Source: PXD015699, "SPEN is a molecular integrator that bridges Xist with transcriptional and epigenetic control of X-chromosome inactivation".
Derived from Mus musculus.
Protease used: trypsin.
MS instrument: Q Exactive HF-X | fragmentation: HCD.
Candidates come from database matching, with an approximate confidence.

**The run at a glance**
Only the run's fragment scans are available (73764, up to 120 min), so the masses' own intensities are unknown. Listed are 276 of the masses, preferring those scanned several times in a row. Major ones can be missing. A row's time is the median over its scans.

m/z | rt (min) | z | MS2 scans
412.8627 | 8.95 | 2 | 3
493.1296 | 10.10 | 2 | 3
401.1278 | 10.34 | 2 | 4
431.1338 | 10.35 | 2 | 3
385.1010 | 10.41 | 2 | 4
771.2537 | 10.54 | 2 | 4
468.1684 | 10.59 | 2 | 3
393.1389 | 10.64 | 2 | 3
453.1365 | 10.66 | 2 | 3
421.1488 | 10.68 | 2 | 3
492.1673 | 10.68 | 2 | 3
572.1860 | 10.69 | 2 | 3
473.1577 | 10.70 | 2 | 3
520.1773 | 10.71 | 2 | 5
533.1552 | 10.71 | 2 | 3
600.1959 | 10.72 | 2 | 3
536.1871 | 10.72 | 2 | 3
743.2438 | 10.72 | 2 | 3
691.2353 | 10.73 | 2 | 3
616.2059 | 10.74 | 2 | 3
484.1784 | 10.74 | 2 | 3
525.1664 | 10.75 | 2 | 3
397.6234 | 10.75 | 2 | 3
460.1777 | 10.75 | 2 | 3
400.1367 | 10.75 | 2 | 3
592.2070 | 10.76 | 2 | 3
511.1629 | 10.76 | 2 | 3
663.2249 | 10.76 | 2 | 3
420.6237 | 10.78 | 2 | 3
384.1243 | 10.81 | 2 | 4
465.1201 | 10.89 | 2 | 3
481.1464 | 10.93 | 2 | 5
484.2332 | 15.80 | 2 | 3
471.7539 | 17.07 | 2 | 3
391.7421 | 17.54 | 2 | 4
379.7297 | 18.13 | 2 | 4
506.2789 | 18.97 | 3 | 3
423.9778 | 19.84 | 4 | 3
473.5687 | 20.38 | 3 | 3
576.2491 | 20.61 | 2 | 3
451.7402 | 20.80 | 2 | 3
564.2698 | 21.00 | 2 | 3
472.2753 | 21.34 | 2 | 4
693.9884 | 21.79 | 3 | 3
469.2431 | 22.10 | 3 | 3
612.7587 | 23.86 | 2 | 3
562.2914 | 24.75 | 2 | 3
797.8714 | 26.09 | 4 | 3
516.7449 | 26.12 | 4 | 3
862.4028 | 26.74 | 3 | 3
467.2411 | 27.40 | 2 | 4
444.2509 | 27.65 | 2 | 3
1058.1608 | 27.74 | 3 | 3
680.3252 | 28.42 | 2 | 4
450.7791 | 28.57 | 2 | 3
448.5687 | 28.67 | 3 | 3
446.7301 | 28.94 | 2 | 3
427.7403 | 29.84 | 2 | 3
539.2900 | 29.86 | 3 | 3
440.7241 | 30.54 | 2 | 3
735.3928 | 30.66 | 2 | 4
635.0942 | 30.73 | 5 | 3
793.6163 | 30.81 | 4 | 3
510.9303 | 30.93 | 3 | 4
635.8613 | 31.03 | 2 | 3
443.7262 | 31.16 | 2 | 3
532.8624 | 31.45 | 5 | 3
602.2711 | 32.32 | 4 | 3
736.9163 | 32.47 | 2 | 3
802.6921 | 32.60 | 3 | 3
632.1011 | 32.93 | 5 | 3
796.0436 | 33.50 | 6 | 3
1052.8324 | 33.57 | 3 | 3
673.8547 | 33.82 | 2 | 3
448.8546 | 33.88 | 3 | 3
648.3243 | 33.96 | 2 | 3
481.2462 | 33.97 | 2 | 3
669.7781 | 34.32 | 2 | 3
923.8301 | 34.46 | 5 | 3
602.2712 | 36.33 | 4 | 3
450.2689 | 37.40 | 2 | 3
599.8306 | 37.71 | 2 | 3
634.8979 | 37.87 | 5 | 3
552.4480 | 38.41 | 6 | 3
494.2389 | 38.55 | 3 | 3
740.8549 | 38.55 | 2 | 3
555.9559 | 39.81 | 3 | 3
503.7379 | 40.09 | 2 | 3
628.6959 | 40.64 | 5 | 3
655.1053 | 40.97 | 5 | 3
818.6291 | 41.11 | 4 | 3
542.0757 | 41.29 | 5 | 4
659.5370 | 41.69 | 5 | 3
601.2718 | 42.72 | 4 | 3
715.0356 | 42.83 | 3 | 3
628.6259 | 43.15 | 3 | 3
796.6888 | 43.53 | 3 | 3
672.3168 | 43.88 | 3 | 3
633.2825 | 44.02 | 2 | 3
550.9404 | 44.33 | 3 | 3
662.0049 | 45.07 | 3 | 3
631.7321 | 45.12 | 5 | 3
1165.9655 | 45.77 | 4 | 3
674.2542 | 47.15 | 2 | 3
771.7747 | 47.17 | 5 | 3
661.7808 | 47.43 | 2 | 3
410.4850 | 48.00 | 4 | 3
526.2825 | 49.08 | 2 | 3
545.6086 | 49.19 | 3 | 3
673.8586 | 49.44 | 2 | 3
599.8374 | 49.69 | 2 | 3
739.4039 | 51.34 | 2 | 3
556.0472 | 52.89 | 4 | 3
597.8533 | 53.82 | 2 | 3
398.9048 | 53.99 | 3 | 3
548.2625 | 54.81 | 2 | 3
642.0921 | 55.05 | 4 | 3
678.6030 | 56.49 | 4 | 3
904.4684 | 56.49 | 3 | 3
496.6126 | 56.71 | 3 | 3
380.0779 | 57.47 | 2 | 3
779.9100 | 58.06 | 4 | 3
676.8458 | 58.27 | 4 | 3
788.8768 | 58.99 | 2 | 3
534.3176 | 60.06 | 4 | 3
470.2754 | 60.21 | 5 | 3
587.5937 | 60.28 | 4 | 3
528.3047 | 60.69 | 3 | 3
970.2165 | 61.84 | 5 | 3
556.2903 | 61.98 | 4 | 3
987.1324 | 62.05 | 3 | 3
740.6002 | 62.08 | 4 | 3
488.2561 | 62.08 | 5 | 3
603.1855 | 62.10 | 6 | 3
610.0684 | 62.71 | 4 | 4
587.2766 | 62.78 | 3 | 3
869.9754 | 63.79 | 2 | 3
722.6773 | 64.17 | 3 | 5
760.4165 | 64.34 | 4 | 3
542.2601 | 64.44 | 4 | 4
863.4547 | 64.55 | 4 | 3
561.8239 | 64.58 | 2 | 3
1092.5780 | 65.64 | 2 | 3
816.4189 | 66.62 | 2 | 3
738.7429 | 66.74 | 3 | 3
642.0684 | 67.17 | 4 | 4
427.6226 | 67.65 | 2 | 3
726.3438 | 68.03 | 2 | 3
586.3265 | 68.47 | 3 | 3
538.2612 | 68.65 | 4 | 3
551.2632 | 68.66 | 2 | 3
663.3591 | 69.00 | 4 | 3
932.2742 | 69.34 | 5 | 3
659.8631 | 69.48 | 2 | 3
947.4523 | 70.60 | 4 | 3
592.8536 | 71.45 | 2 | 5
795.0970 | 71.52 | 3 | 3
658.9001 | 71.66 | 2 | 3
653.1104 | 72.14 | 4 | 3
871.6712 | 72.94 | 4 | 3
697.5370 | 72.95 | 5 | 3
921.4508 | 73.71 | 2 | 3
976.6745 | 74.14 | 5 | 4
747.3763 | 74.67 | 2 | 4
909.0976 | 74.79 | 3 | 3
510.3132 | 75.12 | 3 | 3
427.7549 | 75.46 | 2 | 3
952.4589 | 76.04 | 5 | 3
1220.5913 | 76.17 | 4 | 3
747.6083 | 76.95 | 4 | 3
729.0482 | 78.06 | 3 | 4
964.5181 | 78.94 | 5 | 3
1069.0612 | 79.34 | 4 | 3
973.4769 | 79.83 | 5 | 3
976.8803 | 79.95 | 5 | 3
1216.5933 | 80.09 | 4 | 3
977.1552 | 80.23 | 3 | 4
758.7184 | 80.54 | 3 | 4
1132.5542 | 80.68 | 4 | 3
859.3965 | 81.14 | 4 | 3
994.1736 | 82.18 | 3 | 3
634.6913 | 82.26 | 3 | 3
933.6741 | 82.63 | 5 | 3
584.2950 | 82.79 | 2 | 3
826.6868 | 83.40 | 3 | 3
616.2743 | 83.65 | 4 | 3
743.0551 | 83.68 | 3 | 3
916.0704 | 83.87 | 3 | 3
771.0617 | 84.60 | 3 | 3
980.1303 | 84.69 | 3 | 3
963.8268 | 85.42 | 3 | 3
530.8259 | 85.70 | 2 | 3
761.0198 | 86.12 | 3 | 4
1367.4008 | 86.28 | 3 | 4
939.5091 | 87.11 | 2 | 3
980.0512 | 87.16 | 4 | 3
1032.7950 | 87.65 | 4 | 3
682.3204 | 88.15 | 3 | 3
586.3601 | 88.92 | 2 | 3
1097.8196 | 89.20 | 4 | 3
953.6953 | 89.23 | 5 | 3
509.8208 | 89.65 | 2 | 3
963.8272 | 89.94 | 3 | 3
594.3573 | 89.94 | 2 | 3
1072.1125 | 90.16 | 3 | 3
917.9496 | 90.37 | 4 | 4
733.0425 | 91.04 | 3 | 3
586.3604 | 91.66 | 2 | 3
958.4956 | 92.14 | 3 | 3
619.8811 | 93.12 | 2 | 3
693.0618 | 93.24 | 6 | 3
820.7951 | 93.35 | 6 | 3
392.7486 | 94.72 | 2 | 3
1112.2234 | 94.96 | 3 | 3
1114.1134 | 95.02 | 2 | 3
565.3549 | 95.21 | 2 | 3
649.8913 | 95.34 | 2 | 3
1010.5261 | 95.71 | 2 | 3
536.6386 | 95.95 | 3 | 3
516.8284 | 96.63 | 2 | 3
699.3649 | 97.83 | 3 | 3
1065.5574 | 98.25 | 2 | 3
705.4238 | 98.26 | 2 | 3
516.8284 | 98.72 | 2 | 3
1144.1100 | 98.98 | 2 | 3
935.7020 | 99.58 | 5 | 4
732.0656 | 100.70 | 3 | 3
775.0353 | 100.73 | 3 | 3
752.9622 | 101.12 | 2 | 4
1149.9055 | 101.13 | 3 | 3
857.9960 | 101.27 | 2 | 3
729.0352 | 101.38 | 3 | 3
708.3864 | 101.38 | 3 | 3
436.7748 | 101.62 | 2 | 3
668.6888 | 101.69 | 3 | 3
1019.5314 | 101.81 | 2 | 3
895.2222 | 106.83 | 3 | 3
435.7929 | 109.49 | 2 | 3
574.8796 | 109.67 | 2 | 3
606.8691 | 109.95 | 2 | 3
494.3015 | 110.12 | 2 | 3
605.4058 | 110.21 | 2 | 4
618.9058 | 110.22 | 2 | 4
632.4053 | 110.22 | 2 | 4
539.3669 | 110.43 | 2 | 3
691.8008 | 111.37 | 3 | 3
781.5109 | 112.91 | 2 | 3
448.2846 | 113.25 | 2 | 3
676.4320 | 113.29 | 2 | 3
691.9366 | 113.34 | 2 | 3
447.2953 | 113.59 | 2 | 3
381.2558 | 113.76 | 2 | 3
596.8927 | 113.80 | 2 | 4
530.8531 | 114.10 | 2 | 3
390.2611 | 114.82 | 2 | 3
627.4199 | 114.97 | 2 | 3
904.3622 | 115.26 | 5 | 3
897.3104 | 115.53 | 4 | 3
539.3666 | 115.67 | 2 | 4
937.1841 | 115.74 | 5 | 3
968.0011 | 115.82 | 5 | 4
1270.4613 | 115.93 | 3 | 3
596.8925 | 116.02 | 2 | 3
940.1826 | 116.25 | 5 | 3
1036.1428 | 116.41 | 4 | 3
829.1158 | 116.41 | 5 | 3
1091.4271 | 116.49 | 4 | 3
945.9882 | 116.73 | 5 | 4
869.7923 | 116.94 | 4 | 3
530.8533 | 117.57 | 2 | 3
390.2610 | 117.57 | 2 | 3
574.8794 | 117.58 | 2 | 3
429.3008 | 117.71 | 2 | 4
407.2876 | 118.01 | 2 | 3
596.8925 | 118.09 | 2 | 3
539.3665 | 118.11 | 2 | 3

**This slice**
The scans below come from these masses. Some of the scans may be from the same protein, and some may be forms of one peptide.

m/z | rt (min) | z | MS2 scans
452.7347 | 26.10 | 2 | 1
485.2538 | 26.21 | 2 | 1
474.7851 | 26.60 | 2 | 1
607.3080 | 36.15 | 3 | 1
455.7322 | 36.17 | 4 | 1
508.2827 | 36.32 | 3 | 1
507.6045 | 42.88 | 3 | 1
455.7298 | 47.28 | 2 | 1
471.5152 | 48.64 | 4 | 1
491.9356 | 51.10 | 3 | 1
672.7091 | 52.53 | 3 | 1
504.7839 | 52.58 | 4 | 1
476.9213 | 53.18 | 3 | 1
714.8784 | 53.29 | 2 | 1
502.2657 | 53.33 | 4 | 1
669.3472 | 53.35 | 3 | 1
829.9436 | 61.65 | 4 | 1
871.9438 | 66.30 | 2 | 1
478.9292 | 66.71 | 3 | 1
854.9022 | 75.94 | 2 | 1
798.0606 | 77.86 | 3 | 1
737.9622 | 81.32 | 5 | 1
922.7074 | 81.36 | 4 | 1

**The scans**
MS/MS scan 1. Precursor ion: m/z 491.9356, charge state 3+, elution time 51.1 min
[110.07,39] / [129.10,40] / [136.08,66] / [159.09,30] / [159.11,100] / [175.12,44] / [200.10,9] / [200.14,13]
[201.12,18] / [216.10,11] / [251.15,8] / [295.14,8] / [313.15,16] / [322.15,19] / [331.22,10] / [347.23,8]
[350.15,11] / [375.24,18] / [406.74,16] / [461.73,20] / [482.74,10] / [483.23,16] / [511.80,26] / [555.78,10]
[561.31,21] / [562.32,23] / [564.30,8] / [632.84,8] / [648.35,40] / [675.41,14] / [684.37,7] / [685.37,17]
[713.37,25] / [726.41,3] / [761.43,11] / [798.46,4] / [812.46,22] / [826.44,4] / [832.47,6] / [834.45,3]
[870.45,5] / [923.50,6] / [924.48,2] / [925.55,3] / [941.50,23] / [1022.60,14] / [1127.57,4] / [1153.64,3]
Leading candidate: NNRLGSALSWSIR
Conf.: 0.99
Also possible: none
From: Nuclear pore complex protein Nup85 (Nup85, Q8R480)
Annotated peaks: y1 (175.12), y3 (375.24), y4 (561.31), y5 (648.35), y6 (761.43), y7 (832.47), b7 (713.37), a7 (685.37), int(GSA) (216.10), imm(W) (159.09)
Likely also present: LSPSQVAQMPLHLHLHR (4+, m/z 491.77): b2 (201.12), y4 (562.32), y5 (675.41), y6 (812.46), y7 (925.55), y8 (1022.60), y9 (1153.64)

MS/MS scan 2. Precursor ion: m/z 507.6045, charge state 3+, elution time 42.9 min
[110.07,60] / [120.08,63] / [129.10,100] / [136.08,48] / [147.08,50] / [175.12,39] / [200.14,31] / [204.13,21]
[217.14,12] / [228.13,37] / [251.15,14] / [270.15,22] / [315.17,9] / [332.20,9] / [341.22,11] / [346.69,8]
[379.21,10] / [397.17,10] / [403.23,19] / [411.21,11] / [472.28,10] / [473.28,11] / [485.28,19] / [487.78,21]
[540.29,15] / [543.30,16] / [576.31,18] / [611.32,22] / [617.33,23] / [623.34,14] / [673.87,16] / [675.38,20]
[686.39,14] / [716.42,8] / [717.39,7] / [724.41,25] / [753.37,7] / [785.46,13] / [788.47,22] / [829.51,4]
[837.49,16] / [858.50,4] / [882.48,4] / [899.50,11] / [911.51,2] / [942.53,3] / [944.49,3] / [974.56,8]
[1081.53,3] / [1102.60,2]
Leading candidate: SSLMQHLLAHAQGK
Conf.: 0.99
Also possible: none
From: Zinc finger and SCAN domain-containing protein 10 (Zscan10, Q3URR7)
Annotated peaks: y2 (204.13), y3 (332.20), y4 (403.23), y5 (540.29), y6 (611.32), y7 (724.41), y8 (837.49), y9 (974.56), y9++ (487.78), y10 (1102.60), y11++ (617.33), y12++ (673.87), y13++ (717.39), y1-H2O (129.10), y3-NH3 (315.17), y10-NH3++ (543.30), b3-H2O (270.15), a2 (147.08), int(QHL) (379.21), int(MQH) (397.17), imm(H) (110.07)

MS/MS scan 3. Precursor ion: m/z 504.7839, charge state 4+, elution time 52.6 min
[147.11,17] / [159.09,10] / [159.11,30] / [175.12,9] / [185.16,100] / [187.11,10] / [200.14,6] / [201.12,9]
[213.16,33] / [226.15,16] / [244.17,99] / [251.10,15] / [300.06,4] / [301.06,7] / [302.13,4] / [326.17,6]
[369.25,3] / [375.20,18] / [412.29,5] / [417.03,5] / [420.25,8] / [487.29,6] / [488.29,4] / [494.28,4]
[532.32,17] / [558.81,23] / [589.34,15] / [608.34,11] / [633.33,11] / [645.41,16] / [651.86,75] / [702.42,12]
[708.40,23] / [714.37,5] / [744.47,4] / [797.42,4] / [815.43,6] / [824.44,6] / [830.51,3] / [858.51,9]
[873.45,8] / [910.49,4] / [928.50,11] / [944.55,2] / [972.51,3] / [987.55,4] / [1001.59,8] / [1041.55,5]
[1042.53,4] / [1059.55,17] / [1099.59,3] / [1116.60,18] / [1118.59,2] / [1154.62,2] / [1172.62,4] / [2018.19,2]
Leading candidate: AKLVEPLDYENVITQRK
Conf.: 0.90
Also possible: none
From: Dedicator of cytokinesis protein 11 (Dock11, A2AF47)
Annotated peaks: y1 (147.11), y4 (532.32), y5 (645.41), y6 (744.47), y7 (858.51), y8 (987.55), y8++ (494.28), y10++ (633.33), b2 (200.14), b4 (412.29)

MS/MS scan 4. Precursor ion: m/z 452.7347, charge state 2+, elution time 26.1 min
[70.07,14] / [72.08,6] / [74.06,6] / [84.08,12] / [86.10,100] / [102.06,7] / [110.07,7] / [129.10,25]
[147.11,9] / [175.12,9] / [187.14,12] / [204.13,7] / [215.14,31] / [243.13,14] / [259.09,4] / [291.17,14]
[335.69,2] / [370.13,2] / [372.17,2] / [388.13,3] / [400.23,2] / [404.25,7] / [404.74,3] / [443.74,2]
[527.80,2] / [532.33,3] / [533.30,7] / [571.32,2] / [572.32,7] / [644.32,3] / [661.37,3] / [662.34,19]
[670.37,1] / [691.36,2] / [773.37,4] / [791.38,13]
Leading candidate: IEEELSGK
Conf.: 0.95
Also possible: none
From: Nuclear pore complex protein Nup85 (Nup85, Q8R480)
Annotated peaks: y1 (147.11), y2 (204.13), y3 (291.17), y4 (404.25), y5 (533.30), y6 (662.34), y7 (791.38), b2 (243.13), b3 (372.17), y1-H2O (129.10), y7-H2O (773.37), a2 (215.14), int(EE) (259.09), int(EEE-H2O) (370.13), int(EEE) (388.13), imm(K-NH3) (84.08), imm(L/I) (86.10), imm(E) (102.06)

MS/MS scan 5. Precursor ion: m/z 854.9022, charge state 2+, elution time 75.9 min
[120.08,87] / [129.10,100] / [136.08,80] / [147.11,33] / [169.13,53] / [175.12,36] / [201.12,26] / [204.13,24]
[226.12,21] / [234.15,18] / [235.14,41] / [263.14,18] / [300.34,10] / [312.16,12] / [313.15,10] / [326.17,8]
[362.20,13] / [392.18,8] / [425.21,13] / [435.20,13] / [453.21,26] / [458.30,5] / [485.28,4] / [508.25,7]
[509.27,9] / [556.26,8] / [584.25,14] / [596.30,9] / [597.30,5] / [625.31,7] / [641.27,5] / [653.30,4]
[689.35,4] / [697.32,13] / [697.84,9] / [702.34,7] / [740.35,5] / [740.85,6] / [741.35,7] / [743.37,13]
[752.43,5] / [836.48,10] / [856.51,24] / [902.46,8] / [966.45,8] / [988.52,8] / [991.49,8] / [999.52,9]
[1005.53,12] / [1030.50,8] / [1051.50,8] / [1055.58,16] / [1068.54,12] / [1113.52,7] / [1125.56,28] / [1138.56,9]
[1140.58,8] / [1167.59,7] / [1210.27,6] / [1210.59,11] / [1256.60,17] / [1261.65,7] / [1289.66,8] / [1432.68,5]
Leading candidate: DISHMGPLDFSFSAGK
Conf.: 0.99
Also possible: none
From: Zinc finger and SCAN domain-containing protein 10 (Zscan10, Q3URR7)
Annotated peaks: y1 (147.11), y2 (204.13), y4 (362.20), y5 (509.27), y6 (596.30), y7 (743.37), y10 (1068.54), y11 (1125.56), y12 (1256.60), y13++ (697.32), y14++ (740.85), b4 (453.21), b5 (584.25), b6 (641.27), b9 (966.45), b10 (1113.52), y1-H2O (129.10), y10-NH3 (1051.50), b4-H2O (435.20), a2 (201.12), a4 (425.21), a5 (556.26), int(PLD) (326.17), imm(F) (120.08), y14++ isotope (741.35)

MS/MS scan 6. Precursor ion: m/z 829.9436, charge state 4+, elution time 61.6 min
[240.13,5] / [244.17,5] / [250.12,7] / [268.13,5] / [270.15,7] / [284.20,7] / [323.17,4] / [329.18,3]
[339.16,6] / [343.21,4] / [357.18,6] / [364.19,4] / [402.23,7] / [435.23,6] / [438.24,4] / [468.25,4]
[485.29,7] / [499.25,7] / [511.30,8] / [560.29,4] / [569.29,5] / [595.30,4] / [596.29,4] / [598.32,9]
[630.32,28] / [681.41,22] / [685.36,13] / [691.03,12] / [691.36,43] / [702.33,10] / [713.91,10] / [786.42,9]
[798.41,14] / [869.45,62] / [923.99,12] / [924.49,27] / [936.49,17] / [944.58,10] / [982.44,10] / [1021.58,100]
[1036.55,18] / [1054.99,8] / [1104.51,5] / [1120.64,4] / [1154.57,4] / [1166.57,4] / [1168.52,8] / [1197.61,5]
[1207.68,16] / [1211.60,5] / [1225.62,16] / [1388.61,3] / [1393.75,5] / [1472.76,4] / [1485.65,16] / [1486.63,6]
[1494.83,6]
Leading candidate: RESASVPAAPTSAPATSAAVTSVSVPATAPVAAPAR
Conf.: 0.90
Also possible: none
From: N-myc proto-oncogene protein (Mycn, P03966)
Annotated peaks: y3 (343.21), y5 (485.29), y7 (681.41), y11 (1021.58), y11++ (511.30), y12 (1120.64), y13 (1207.68), y16 (1494.83), b6 (630.32), b7++ (364.19), b8 (798.41), b9 (869.45), b9++ (435.23), b12 (1154.57), b13 (1225.62), y5-NH3 (468.25), int(PAA) (240.13), int(APT) (270.15), int(SAAV) (329.18), int(APTS) (357.18), int(PAAPT) (438.24), int(PATSAA) (499.25)

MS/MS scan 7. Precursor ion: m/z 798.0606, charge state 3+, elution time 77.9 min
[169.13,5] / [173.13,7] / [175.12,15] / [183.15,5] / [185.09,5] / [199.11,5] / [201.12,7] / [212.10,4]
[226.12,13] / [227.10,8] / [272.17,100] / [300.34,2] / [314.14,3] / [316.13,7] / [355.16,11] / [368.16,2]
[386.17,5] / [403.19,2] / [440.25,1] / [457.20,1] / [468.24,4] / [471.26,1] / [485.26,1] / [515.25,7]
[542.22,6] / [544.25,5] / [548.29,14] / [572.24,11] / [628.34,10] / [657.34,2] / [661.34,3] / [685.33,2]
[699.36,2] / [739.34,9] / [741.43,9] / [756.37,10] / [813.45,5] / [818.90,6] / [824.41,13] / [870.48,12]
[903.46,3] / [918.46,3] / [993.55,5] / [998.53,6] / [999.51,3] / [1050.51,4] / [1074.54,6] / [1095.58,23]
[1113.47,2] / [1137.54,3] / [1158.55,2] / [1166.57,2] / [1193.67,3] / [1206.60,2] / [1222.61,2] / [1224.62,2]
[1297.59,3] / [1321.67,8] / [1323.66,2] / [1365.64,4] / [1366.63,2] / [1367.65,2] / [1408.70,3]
Leading candidate: LAPSSNWPMSPEPQEILQDPR
Conf.: 0.99
Also possible: none
From: Zinc finger and SCAN domain-containing protein 10 (Zscan10, Q3URR7)
Annotated peaks: y1 (175.12), y2 (272.17), y4 (515.25), y5 (628.34), y6 (741.43), y7 (870.48), y8 (998.53), y9 (1095.58), y9++ (548.29), y10 (1224.62), y11 (1321.67), y11++ (661.34), y12 (1408.70), y14++ (818.90), b7 (756.37), b12 (1297.59), y10-H2O (1206.60), b7-NH3 (739.34), int(PS) (185.09), int(PE-CO) (199.11), int(PQ) (226.12), int(PE) (227.10), int(SPE) (314.14), int(PMS) (316.13), int(EPQ) (355.16), int(PSSN) (386.17), int(PQEI) (468.24), int(PMSPE) (542.22), int(PSSNW) (572.24)

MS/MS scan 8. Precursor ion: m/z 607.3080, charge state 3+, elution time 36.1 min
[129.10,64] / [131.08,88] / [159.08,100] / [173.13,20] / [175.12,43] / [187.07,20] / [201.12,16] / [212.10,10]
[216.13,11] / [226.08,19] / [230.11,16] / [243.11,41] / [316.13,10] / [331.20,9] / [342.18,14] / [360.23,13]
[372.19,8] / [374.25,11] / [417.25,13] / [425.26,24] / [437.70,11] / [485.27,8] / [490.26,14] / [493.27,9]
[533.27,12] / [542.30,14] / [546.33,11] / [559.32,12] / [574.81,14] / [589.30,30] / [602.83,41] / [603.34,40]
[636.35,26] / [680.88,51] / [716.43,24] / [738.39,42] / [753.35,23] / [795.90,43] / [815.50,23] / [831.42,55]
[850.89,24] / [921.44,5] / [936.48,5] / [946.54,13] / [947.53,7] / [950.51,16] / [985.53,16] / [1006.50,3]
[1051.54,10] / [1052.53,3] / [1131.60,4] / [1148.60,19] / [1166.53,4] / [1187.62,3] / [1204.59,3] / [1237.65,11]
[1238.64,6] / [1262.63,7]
Leading candidate: SAADDGVSPLRGGPDIHR
Conf.: 0.90
Also possible: none
From: NEDD4-binding protein 2-like 2 (N4bp2l2, Q8JZS6)
Annotated peaks: y1 (175.12), y3 (425.26), y11++ (602.83), y13++ (680.88), y14++ (738.39), y15++ (795.90), y16++ (831.42), b2 (159.08), b3 (230.11), y11-NH3 (1187.62), b3-H2O (212.10), a2 (131.08), int(AD) (187.07)

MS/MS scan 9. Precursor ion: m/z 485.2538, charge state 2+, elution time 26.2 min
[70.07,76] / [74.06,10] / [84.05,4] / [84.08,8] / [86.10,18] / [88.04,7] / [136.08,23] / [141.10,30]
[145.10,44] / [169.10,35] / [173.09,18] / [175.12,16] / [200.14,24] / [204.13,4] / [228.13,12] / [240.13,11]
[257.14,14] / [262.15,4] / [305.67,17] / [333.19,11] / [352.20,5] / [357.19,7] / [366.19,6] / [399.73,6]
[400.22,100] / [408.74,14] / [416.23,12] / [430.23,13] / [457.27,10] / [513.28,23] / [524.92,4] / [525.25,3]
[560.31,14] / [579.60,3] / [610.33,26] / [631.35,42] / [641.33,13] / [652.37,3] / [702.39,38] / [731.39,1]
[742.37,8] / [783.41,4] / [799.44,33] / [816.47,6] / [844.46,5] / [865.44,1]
Leading candidate: NLTPNPEGK
Conf.: 0.98
Also possible: none
From: Zinc finger and SCAN domain-containing protein 10 (Zscan10, Q3URR7)
Annotated peaks: y2 (204.13), y4 (430.23), y6 (641.33), y7 (742.37), b2 (228.13), a2 (200.14), imm(P) (70.07), imm(T) (74.06), imm(E-H2O) (84.05), imm(K-NH3) (84.08), imm(L/I) (86.10)
Likely also present: EGRKYPLPPPSGR (3+, m/z 485.27): y1 (175.12), y4 (416.23), y5 (513.28), y6 (610.33), b6 (731.39)

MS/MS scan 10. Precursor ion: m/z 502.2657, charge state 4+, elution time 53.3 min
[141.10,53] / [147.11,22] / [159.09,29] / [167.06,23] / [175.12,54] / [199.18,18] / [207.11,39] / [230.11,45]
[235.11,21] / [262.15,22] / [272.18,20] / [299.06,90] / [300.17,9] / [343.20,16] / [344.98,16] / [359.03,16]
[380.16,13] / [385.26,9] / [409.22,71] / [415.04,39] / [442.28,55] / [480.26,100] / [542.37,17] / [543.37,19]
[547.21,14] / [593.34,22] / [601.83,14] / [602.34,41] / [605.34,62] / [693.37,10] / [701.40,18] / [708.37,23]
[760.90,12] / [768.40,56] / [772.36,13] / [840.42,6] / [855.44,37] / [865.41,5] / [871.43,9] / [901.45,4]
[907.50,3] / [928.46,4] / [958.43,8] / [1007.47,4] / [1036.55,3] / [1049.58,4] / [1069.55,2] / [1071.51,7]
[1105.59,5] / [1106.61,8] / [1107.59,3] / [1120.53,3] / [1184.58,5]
Leading candidate: TQLIAHDKEVYDIAFSR
Conf.: 0.99
Also possible: none
From: DDB1- and CUL4-associated factor 7 (Dcaf7, P61963)
Annotated peaks: y1 (175.12), y2 (262.15), y3 (409.22), y4 (480.26), y5 (593.34), y6 (708.37), y7 (871.43), b2 (230.11), b3 (343.20), b8 (907.50), b9 (1036.55)

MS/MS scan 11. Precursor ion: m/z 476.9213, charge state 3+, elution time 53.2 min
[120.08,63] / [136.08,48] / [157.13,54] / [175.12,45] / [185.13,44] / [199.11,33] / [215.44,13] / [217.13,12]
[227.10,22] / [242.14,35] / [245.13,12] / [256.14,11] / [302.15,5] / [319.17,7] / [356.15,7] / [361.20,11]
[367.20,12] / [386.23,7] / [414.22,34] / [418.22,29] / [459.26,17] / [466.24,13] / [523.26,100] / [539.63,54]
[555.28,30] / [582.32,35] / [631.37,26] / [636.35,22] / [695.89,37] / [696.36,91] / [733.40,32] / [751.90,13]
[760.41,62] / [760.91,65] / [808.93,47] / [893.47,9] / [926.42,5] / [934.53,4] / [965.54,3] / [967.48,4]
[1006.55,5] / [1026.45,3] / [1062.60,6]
Leading candidate: RAWPANPLGFGSR
Conf.: 0.99
Also possible: none
From: Zinc finger and SCAN domain-containing protein 10 (Zscan10, Q3URR7)
Annotated peaks: y1 (175.12), y3 (319.17), y4 (466.24), y5 (523.26), y6 (636.35), y7 (733.40), y7++ (367.20), b3 (414.22), b4++ (256.14), b5 (582.32), b6 (696.36), y3-NH3 (302.15), a3 (386.23), imm(F) (120.08)

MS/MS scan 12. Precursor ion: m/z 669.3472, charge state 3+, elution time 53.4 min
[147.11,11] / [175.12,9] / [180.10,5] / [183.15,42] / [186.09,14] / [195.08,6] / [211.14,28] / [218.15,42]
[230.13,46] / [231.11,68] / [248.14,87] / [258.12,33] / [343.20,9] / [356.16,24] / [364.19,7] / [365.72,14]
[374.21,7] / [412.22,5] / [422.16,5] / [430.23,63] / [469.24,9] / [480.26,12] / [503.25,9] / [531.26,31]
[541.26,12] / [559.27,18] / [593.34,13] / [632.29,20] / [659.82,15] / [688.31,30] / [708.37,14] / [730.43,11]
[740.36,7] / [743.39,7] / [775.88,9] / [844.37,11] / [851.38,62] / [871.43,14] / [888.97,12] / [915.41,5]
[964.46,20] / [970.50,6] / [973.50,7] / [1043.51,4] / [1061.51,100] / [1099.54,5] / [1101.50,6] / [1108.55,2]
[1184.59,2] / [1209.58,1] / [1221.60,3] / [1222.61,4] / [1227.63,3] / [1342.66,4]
Same neutral mass as scan 10, in a different charge state and at about the same time. Recurring here: scan 10's b3, y1, y4, y5, y6 and y7.
Leading candidate: TQLIAHDKEVYDIAFSR
Conf.: 0.90
Also possible: none
From: DDB1- and CUL4-associated factor 7 (Dcaf7, P61963)
Annotated peaks: y1 (175.12), y4 (480.26), y5 (593.34), y6 (708.37), y7 (871.43), y8 (970.50), y9 (1099.54), y10 (1227.63), y11 (1342.66), y12++ (740.36), y13++ (775.88), y15++ (888.97), b3 (343.20)

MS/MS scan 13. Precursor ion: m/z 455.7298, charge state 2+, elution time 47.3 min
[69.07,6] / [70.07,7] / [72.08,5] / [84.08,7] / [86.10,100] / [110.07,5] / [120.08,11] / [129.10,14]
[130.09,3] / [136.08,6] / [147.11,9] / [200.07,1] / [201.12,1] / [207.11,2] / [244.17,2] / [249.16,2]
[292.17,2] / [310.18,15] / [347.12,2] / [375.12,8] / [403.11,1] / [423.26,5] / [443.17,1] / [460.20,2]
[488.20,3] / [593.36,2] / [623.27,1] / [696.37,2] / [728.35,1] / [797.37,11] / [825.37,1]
Leading candidate: KDEDYLK
Conf.: 0.50
Also possible: KDEDLYK [0.10]
From: Rho GTPase-activating protein 20 (Arhgap20, Q6IFT4), if the peptide is right
Annotated peaks (top candidate): y1 (147.11), y3 (423.26), b4 (488.20), y1-H2O (129.10), y1-NH3 (130.09), a4 (460.20), imm(K-NH3) (84.08), imm(L/I) (86.10), imm(Y) (136.08)

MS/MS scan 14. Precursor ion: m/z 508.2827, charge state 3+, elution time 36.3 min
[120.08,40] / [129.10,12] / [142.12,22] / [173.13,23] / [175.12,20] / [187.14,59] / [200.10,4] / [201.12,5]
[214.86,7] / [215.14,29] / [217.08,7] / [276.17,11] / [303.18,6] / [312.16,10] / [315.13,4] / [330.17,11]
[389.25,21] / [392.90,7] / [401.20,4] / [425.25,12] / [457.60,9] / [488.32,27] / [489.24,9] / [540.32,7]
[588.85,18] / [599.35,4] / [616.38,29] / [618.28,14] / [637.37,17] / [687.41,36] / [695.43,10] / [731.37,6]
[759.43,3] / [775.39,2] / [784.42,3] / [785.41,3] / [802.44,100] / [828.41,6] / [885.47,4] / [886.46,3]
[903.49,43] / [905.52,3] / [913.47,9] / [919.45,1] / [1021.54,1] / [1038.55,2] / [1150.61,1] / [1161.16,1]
Leading candidate: SIQRPLPLEGEQR
Conf.: 0.90
Also possible: none
From: NEDD4-binding protein 2-like 2 (N4bp2l2, Q8JZS6)
Annotated peaks: y1 (175.12), y2 (303.18), y4 (489.24), y5 (618.28), y6 (731.37), y7 (828.41), y9 (1038.55), b2 (201.12), y9-NH3 (1021.54), b3-NH3 (312.16), a2 (173.13)

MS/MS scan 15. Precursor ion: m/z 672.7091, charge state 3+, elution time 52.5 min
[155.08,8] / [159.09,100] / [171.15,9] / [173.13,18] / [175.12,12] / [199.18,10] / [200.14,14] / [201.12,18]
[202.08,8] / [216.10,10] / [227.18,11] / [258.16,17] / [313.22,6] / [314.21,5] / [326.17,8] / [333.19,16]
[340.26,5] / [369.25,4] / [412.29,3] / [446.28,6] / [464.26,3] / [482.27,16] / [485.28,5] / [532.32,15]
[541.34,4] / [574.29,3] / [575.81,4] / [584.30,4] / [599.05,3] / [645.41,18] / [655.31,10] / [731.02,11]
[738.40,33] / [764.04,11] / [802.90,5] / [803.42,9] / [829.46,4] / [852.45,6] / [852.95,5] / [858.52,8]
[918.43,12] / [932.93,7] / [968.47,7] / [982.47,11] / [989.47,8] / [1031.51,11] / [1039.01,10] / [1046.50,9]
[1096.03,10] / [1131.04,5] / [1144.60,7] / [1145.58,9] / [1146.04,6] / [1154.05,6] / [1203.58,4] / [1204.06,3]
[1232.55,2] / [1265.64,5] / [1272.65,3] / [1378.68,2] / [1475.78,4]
The same neutral mass as scan 3, in a different charge state and at about the same time. Shared peaks include that scan's b2, b4, y4, y5 and y7.
Leading candidate: AKLVEPLDYENVITQRK
Conf.: 0.99
Also possible: none
From: Dedicator of cytokinesis protein 11 (Dock11, A2AF47)
Annotated peaks: y4 (532.32), y5 (645.41), y7 (858.52), y9++ (575.81), y10 (1265.64), y12 (1475.78), y12++ (738.40), y13++ (802.90), y14++ (852.45), b2 (200.14), b3 (313.22), b4 (412.29), b5 (541.34), b11 (1272.65), y5-H2O++ (314.21), y8-H2O++ (485.28), int(VEP) (326.17)
Likely also present: TVIIEQSWGSPK (2+, m/z 672.86): b2 (201.12), y5 (574.29), y8 (918.43), y9 (1031.51), y10 (1144.60)

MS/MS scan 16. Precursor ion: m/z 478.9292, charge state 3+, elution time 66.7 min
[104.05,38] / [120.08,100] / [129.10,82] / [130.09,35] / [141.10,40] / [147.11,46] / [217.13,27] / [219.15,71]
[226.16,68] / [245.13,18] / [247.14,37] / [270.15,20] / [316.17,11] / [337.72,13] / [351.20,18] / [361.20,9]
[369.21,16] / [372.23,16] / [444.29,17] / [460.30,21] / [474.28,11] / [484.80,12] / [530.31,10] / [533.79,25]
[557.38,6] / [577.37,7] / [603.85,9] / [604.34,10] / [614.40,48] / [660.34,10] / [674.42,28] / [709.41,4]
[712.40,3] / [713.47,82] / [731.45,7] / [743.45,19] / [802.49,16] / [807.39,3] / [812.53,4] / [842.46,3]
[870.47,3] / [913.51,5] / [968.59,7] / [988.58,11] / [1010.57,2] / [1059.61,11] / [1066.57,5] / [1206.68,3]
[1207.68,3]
Leading candidate: MPFAWAARPIFK
Conf.: 0.99
Also possible: none
From: Dedicator of cytokinesis protein 11 (Dock11, A2AF47)
Annotated peaks: y1 (147.11), y6 (731.45), y7 (802.49), y8 (988.58), y9 (1059.61), y9++ (530.31), y10 (1206.68), y10++ (603.85), y1-H2O (129.10), y1-NH3 (130.09), int(PFA) (316.17), imm(M) (104.05), imm(F) (120.08), y10++ isotope (604.34), y10 isotope (1207.68)

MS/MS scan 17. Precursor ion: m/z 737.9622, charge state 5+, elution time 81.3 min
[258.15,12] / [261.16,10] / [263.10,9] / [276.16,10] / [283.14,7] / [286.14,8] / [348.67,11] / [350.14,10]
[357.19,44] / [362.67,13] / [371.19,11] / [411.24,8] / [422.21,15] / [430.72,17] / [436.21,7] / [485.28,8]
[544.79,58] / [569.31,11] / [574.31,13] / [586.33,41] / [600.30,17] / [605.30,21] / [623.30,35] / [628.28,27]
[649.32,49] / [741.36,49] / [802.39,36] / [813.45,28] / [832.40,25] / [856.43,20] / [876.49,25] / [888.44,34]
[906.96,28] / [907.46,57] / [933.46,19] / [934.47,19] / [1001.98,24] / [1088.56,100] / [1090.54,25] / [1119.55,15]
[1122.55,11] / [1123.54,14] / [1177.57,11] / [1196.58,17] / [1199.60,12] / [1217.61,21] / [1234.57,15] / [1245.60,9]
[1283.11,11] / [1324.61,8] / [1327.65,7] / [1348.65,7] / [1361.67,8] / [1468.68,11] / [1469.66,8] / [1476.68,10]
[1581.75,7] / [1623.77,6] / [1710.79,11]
Leading candidate: GDGRQNLFSFDSEVQRLDFSGIEPDVKPFEEK
Conf.: 0.90
Also possible: none
From: Dedicator of cytokinesis protein 11 (Dock11, A2AF47)
Annotated peaks: y2 (276.16), y5 (649.32), y7 (876.49), y9 (1088.56), y9++ (544.79), y10 (1217.61), y24+++ (933.46), b6 (628.28), b7 (741.36), b7++ (371.19), b8 (888.44), b10 (1122.55), b12 (1324.61), y2-H2O (258.15), y10-H2O (1199.60), y10-H2O++ (600.30), b7-NH3++ (362.67), b8-NH3++ (436.21), int(LF) (261.16), int(FD) (263.10), int(SFD) (350.14)

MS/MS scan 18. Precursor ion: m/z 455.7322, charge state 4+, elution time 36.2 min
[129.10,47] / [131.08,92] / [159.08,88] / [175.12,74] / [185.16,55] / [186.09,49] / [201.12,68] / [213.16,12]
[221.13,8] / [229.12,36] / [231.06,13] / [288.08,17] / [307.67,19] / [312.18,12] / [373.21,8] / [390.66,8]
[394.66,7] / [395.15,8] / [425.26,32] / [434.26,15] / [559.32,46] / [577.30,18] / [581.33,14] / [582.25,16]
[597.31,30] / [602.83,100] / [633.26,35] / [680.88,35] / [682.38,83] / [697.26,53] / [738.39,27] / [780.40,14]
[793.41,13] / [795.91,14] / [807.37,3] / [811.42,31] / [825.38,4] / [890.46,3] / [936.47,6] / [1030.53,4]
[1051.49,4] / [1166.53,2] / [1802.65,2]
The same neutral mass as scan 8, at another charge and at about the same time. The peaks in common include scan 8's b2, y1, y3, y11++, y13++, y14++ and y15++.
Leading candidate: SAADDGVSPLRGGPDIHR
Conf.: 0.98
Also possible: none
From: NEDD4-binding protein 2-like 2 (N4bp2l2, Q8JZS6)
Annotated peaks: y1 (175.12), y2 (312.18), y3 (425.26), y10++ (559.32), y10+++ (373.21), y11++ (602.83), y13++ (680.88), y14++ (738.39), y15++ (795.91), b2 (159.08), y8-NH3 (890.46), a2 (131.08), int(DI-CO) (201.12), int(DI) (229.12), int(DD) (231.06), int(DDG) (288.08)

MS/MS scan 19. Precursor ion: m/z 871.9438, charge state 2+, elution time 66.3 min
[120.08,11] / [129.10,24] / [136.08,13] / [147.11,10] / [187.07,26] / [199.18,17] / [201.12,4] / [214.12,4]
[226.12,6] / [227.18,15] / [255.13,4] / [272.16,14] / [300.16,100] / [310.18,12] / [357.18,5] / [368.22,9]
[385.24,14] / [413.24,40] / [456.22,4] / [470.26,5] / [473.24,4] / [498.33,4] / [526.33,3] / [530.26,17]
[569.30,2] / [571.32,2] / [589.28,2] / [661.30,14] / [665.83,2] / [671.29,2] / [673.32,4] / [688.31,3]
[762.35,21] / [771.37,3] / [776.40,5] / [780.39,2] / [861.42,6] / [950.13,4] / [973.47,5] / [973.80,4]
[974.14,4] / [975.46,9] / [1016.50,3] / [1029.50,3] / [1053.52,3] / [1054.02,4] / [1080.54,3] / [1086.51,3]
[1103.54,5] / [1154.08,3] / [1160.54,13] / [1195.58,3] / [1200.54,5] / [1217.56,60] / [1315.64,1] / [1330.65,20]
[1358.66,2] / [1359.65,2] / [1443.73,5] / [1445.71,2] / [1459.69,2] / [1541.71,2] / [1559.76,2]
Leading candidate: GEILIGGQNVTMGYYK
Conf.: 0.99
Also possible: none
From: Fatty acid CoA ligase Acsl3 (Acsl3, Q9CZW4)
Annotated peaks: y1 (147.11), y2 (310.18), y3 (473.24), y4 (530.26), y5 (661.30), y6 (762.35), y7 (861.42), y8 (975.46), y10 (1160.54), y11 (1217.56), y12 (1330.65), y12++ (665.83), y13 (1443.73), b2 (187.07), b3 (300.16), b4 (413.24), b5 (526.33), y1-H2O (129.10), y11-NH3 (1200.54), a3 (272.16), a4 (385.24), a5 (498.33), int(IL-CO) (199.18), int(VT) (201.12), int(NV) (214.12), int(IL) (227.18), imm(Y) (136.08)

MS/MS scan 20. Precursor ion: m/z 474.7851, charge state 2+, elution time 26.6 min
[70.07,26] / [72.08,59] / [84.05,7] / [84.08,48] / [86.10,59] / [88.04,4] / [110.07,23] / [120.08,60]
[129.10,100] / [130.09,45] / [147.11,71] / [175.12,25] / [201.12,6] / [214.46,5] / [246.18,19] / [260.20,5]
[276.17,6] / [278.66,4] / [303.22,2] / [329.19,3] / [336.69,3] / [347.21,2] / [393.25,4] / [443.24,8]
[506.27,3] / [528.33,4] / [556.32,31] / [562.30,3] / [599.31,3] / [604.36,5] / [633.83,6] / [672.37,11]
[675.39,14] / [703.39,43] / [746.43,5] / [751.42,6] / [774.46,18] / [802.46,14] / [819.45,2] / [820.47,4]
Leading candidate: RAQSLFVK
Conf.: 0.90
Also possible: none
From: Dedicator of cytokinesis protein 11 (Dock11, A2AF47)
Annotated peaks: y1 (147.11), y2 (246.18), y3 (393.25), b4 (443.24), b5 (556.32), b5++ (278.66), b6 (703.39), b7 (802.46), y1-H2O (129.10), y1-NH3 (130.09), a5 (528.33), a6 (675.39), a7 (774.46), int(SL) (201.12), imm(V) (72.08), imm(Q-NH3) (84.05), imm(K-NH3) (84.08), imm(L/I) (86.10), imm(F) (120.08)

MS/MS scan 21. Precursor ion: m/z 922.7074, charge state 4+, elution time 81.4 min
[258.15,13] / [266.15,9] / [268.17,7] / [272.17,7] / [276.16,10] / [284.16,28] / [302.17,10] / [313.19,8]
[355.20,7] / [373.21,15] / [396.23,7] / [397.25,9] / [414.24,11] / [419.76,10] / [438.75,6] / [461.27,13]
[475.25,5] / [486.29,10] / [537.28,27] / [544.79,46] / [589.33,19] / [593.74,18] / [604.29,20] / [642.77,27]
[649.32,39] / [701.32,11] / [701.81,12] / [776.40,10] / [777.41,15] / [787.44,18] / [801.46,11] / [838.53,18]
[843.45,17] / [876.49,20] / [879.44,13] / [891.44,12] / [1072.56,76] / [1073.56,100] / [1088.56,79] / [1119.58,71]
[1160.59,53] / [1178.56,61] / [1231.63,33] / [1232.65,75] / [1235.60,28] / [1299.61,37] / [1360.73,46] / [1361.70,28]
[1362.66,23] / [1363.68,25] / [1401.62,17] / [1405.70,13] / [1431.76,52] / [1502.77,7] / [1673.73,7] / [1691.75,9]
Leading candidate: GDGRQNLFSFDSEVQRLDFSGIEPDVKPFEEK at M+2
Conf.: 0.60
Also possible: none
From: Dedicator of cytokinesis protein 11 (Dock11, A2AF47), if the peptide is right
Annotated peaks: y2 (276.16), y5 (649.32), y6 (777.41), y7 (876.49), y7++ (438.75), y9 (1088.56), y9++ (544.79), b21++ (1178.56), b23++ (1299.61), y2-H2O (258.15)

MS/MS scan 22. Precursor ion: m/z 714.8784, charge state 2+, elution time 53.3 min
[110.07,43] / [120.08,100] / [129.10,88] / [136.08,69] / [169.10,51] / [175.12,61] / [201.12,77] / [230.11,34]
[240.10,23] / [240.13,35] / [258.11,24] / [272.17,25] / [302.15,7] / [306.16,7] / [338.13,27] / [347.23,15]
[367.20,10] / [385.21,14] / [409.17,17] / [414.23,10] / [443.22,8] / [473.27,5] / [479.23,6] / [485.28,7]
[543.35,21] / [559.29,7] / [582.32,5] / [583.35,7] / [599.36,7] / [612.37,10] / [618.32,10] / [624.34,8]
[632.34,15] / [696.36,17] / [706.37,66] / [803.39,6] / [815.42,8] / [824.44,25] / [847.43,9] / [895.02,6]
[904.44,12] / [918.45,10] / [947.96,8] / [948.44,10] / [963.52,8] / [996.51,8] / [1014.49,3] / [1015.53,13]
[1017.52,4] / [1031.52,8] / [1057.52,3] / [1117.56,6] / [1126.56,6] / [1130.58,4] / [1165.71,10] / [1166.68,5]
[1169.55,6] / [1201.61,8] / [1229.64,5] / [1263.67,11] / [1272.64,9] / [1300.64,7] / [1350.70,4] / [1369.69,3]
Same neutral mass as scan 11, at another charge and at about the same time. Shared peaks include scan 11's b3, b5, b6, y1 and y7++.
Leading candidate: RAWPANPLGFGSR
Conf.: 0.99
Also possible: none
From: Zinc finger and SCAN domain-containing protein 10 (Zscan10, Q3URR7)
Annotated peaks: y1 (175.12), y7++ (367.20), y8 (847.43), y10 (1015.53), y11 (1201.61), y12 (1272.64), b3 (414.23), b5 (582.32), b6 (696.36), b9 (963.52), y3-NH3 (302.15), p-NH3++ (706.37), int(PLGFGS) (559.29), imm(F) (120.08)

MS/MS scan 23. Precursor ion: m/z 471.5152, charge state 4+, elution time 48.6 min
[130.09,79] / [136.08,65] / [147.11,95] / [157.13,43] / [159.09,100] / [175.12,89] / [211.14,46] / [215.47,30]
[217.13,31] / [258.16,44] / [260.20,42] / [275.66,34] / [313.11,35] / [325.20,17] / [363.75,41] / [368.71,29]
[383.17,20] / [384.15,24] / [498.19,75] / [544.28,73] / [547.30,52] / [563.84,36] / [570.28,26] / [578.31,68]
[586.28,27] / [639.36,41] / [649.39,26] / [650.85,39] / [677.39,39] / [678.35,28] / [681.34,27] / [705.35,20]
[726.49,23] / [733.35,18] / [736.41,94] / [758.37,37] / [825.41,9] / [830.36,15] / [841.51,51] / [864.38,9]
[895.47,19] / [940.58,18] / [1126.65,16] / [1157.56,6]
Leading candidate: QSNADIKWVDGAKPLLK
Conf.: 0.90
Also possible: none
From: Dedicator of cytokinesis protein 11 (Dock11, A2AF47)
Annotated peaks: y1 (147.11), y2 (260.20), y7 (726.49), y7++ (363.75), y8 (841.51), y9 (940.58), y10 (1126.65), y10++ (563.84), b10 (1157.56), y1-NH3 (130.09), b3-NH3 (313.11), b4-H2O (383.17), b4-NH3 (384.15), b5-H2O (498.19), b10-H2O++ (570.28), imm(W) (159.09)

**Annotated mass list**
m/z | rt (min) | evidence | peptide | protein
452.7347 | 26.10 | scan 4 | IEEELSGK | Nup85
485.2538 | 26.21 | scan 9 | NLTPNPEGK | Zscan10
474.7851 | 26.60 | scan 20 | RAQSLFVK | Dock11
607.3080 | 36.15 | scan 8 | SAADDGVSPLRGGPDIHR | N4bp2l2
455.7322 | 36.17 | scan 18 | SAADDGVSPLRGGPDIHR | N4bp2l2
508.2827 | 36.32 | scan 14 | SIQRPLPLEGEQR | N4bp2l2
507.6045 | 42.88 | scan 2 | SSLMQHLLAHAQGK | Zscan10
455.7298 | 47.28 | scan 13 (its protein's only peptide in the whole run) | KDEDYLK (uncertain) | Arhgap20, if the peptide is right (rests on one peptide)
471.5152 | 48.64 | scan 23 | QSNADIKWVDGAKPLLK | Dock11
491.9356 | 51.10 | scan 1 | NNRLGSALSWSIR | Nup85
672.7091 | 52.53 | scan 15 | AKLVEPLDYENVITQRK | Dock11
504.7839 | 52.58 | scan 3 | AKLVEPLDYENVITQRK | Dock11
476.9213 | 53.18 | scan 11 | RAWPANPLGFGSR | Zscan10
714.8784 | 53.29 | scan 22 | RAWPANPLGFGSR | Zscan10
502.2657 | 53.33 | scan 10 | TQLIAHDKEVYDIAFSR | Dcaf7
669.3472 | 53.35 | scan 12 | TQLIAHDKEVYDIAFSR | Dcaf7
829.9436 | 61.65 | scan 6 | RESASVPAAPTSAPATSAAVTSVSVPATAPVAAPAR | Mycn
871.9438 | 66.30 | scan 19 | GEILIGGQNVTMGYYK | Acsl3
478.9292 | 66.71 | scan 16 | MPFAWAARPIFK | Dock11
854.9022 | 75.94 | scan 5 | DISHMGPLDFSFSAGK | Zscan10
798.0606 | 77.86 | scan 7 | LAPSSNWPMSPEPQEILQDPR | Zscan10
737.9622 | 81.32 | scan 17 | GDGRQNLFSFDSEVQRLDFSGIEPDVKPFEEK | Dock11
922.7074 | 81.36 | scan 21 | GDGRQNLFSFDSEVQRLDFSGIEPDVKPFEEK at M+2 (uncertain) | Dock11, if the peptide is right

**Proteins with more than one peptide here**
- Scans 1 and 4: 2 peptides of Nuclear pore complex protein Nup85 (Nup85, Q8R480). These scans cover residues 85-92 and 480-492 of its 656 residues.
- Scans 2, 5, 7, 9, 11 and 22: 5 peptides of Zinc finger and SCAN domain-containing protein 10 (Zscan10, Q3URR7). These scans cover residues 124-139, 197-217, 253-265 and 447-469 of its 782 residues.
- Scans 3, 15, 16, 17, 20 and 23: 5 peptides of Dedicator of cytokinesis protein 11 (Dock11, A2AF47). These scans cover residues 37-53, 95-102, 331-362, 525-536 and 796-812 of its 2073 residues. Scan 21 may belong here too.
- Scans 8, 14 and 18: 2 peptides of NEDD4-binding protein 2-like 2 (N4bp2l2, Q8JZS6). These scans cover residues 28-45 and 546-558 of its 575 residues.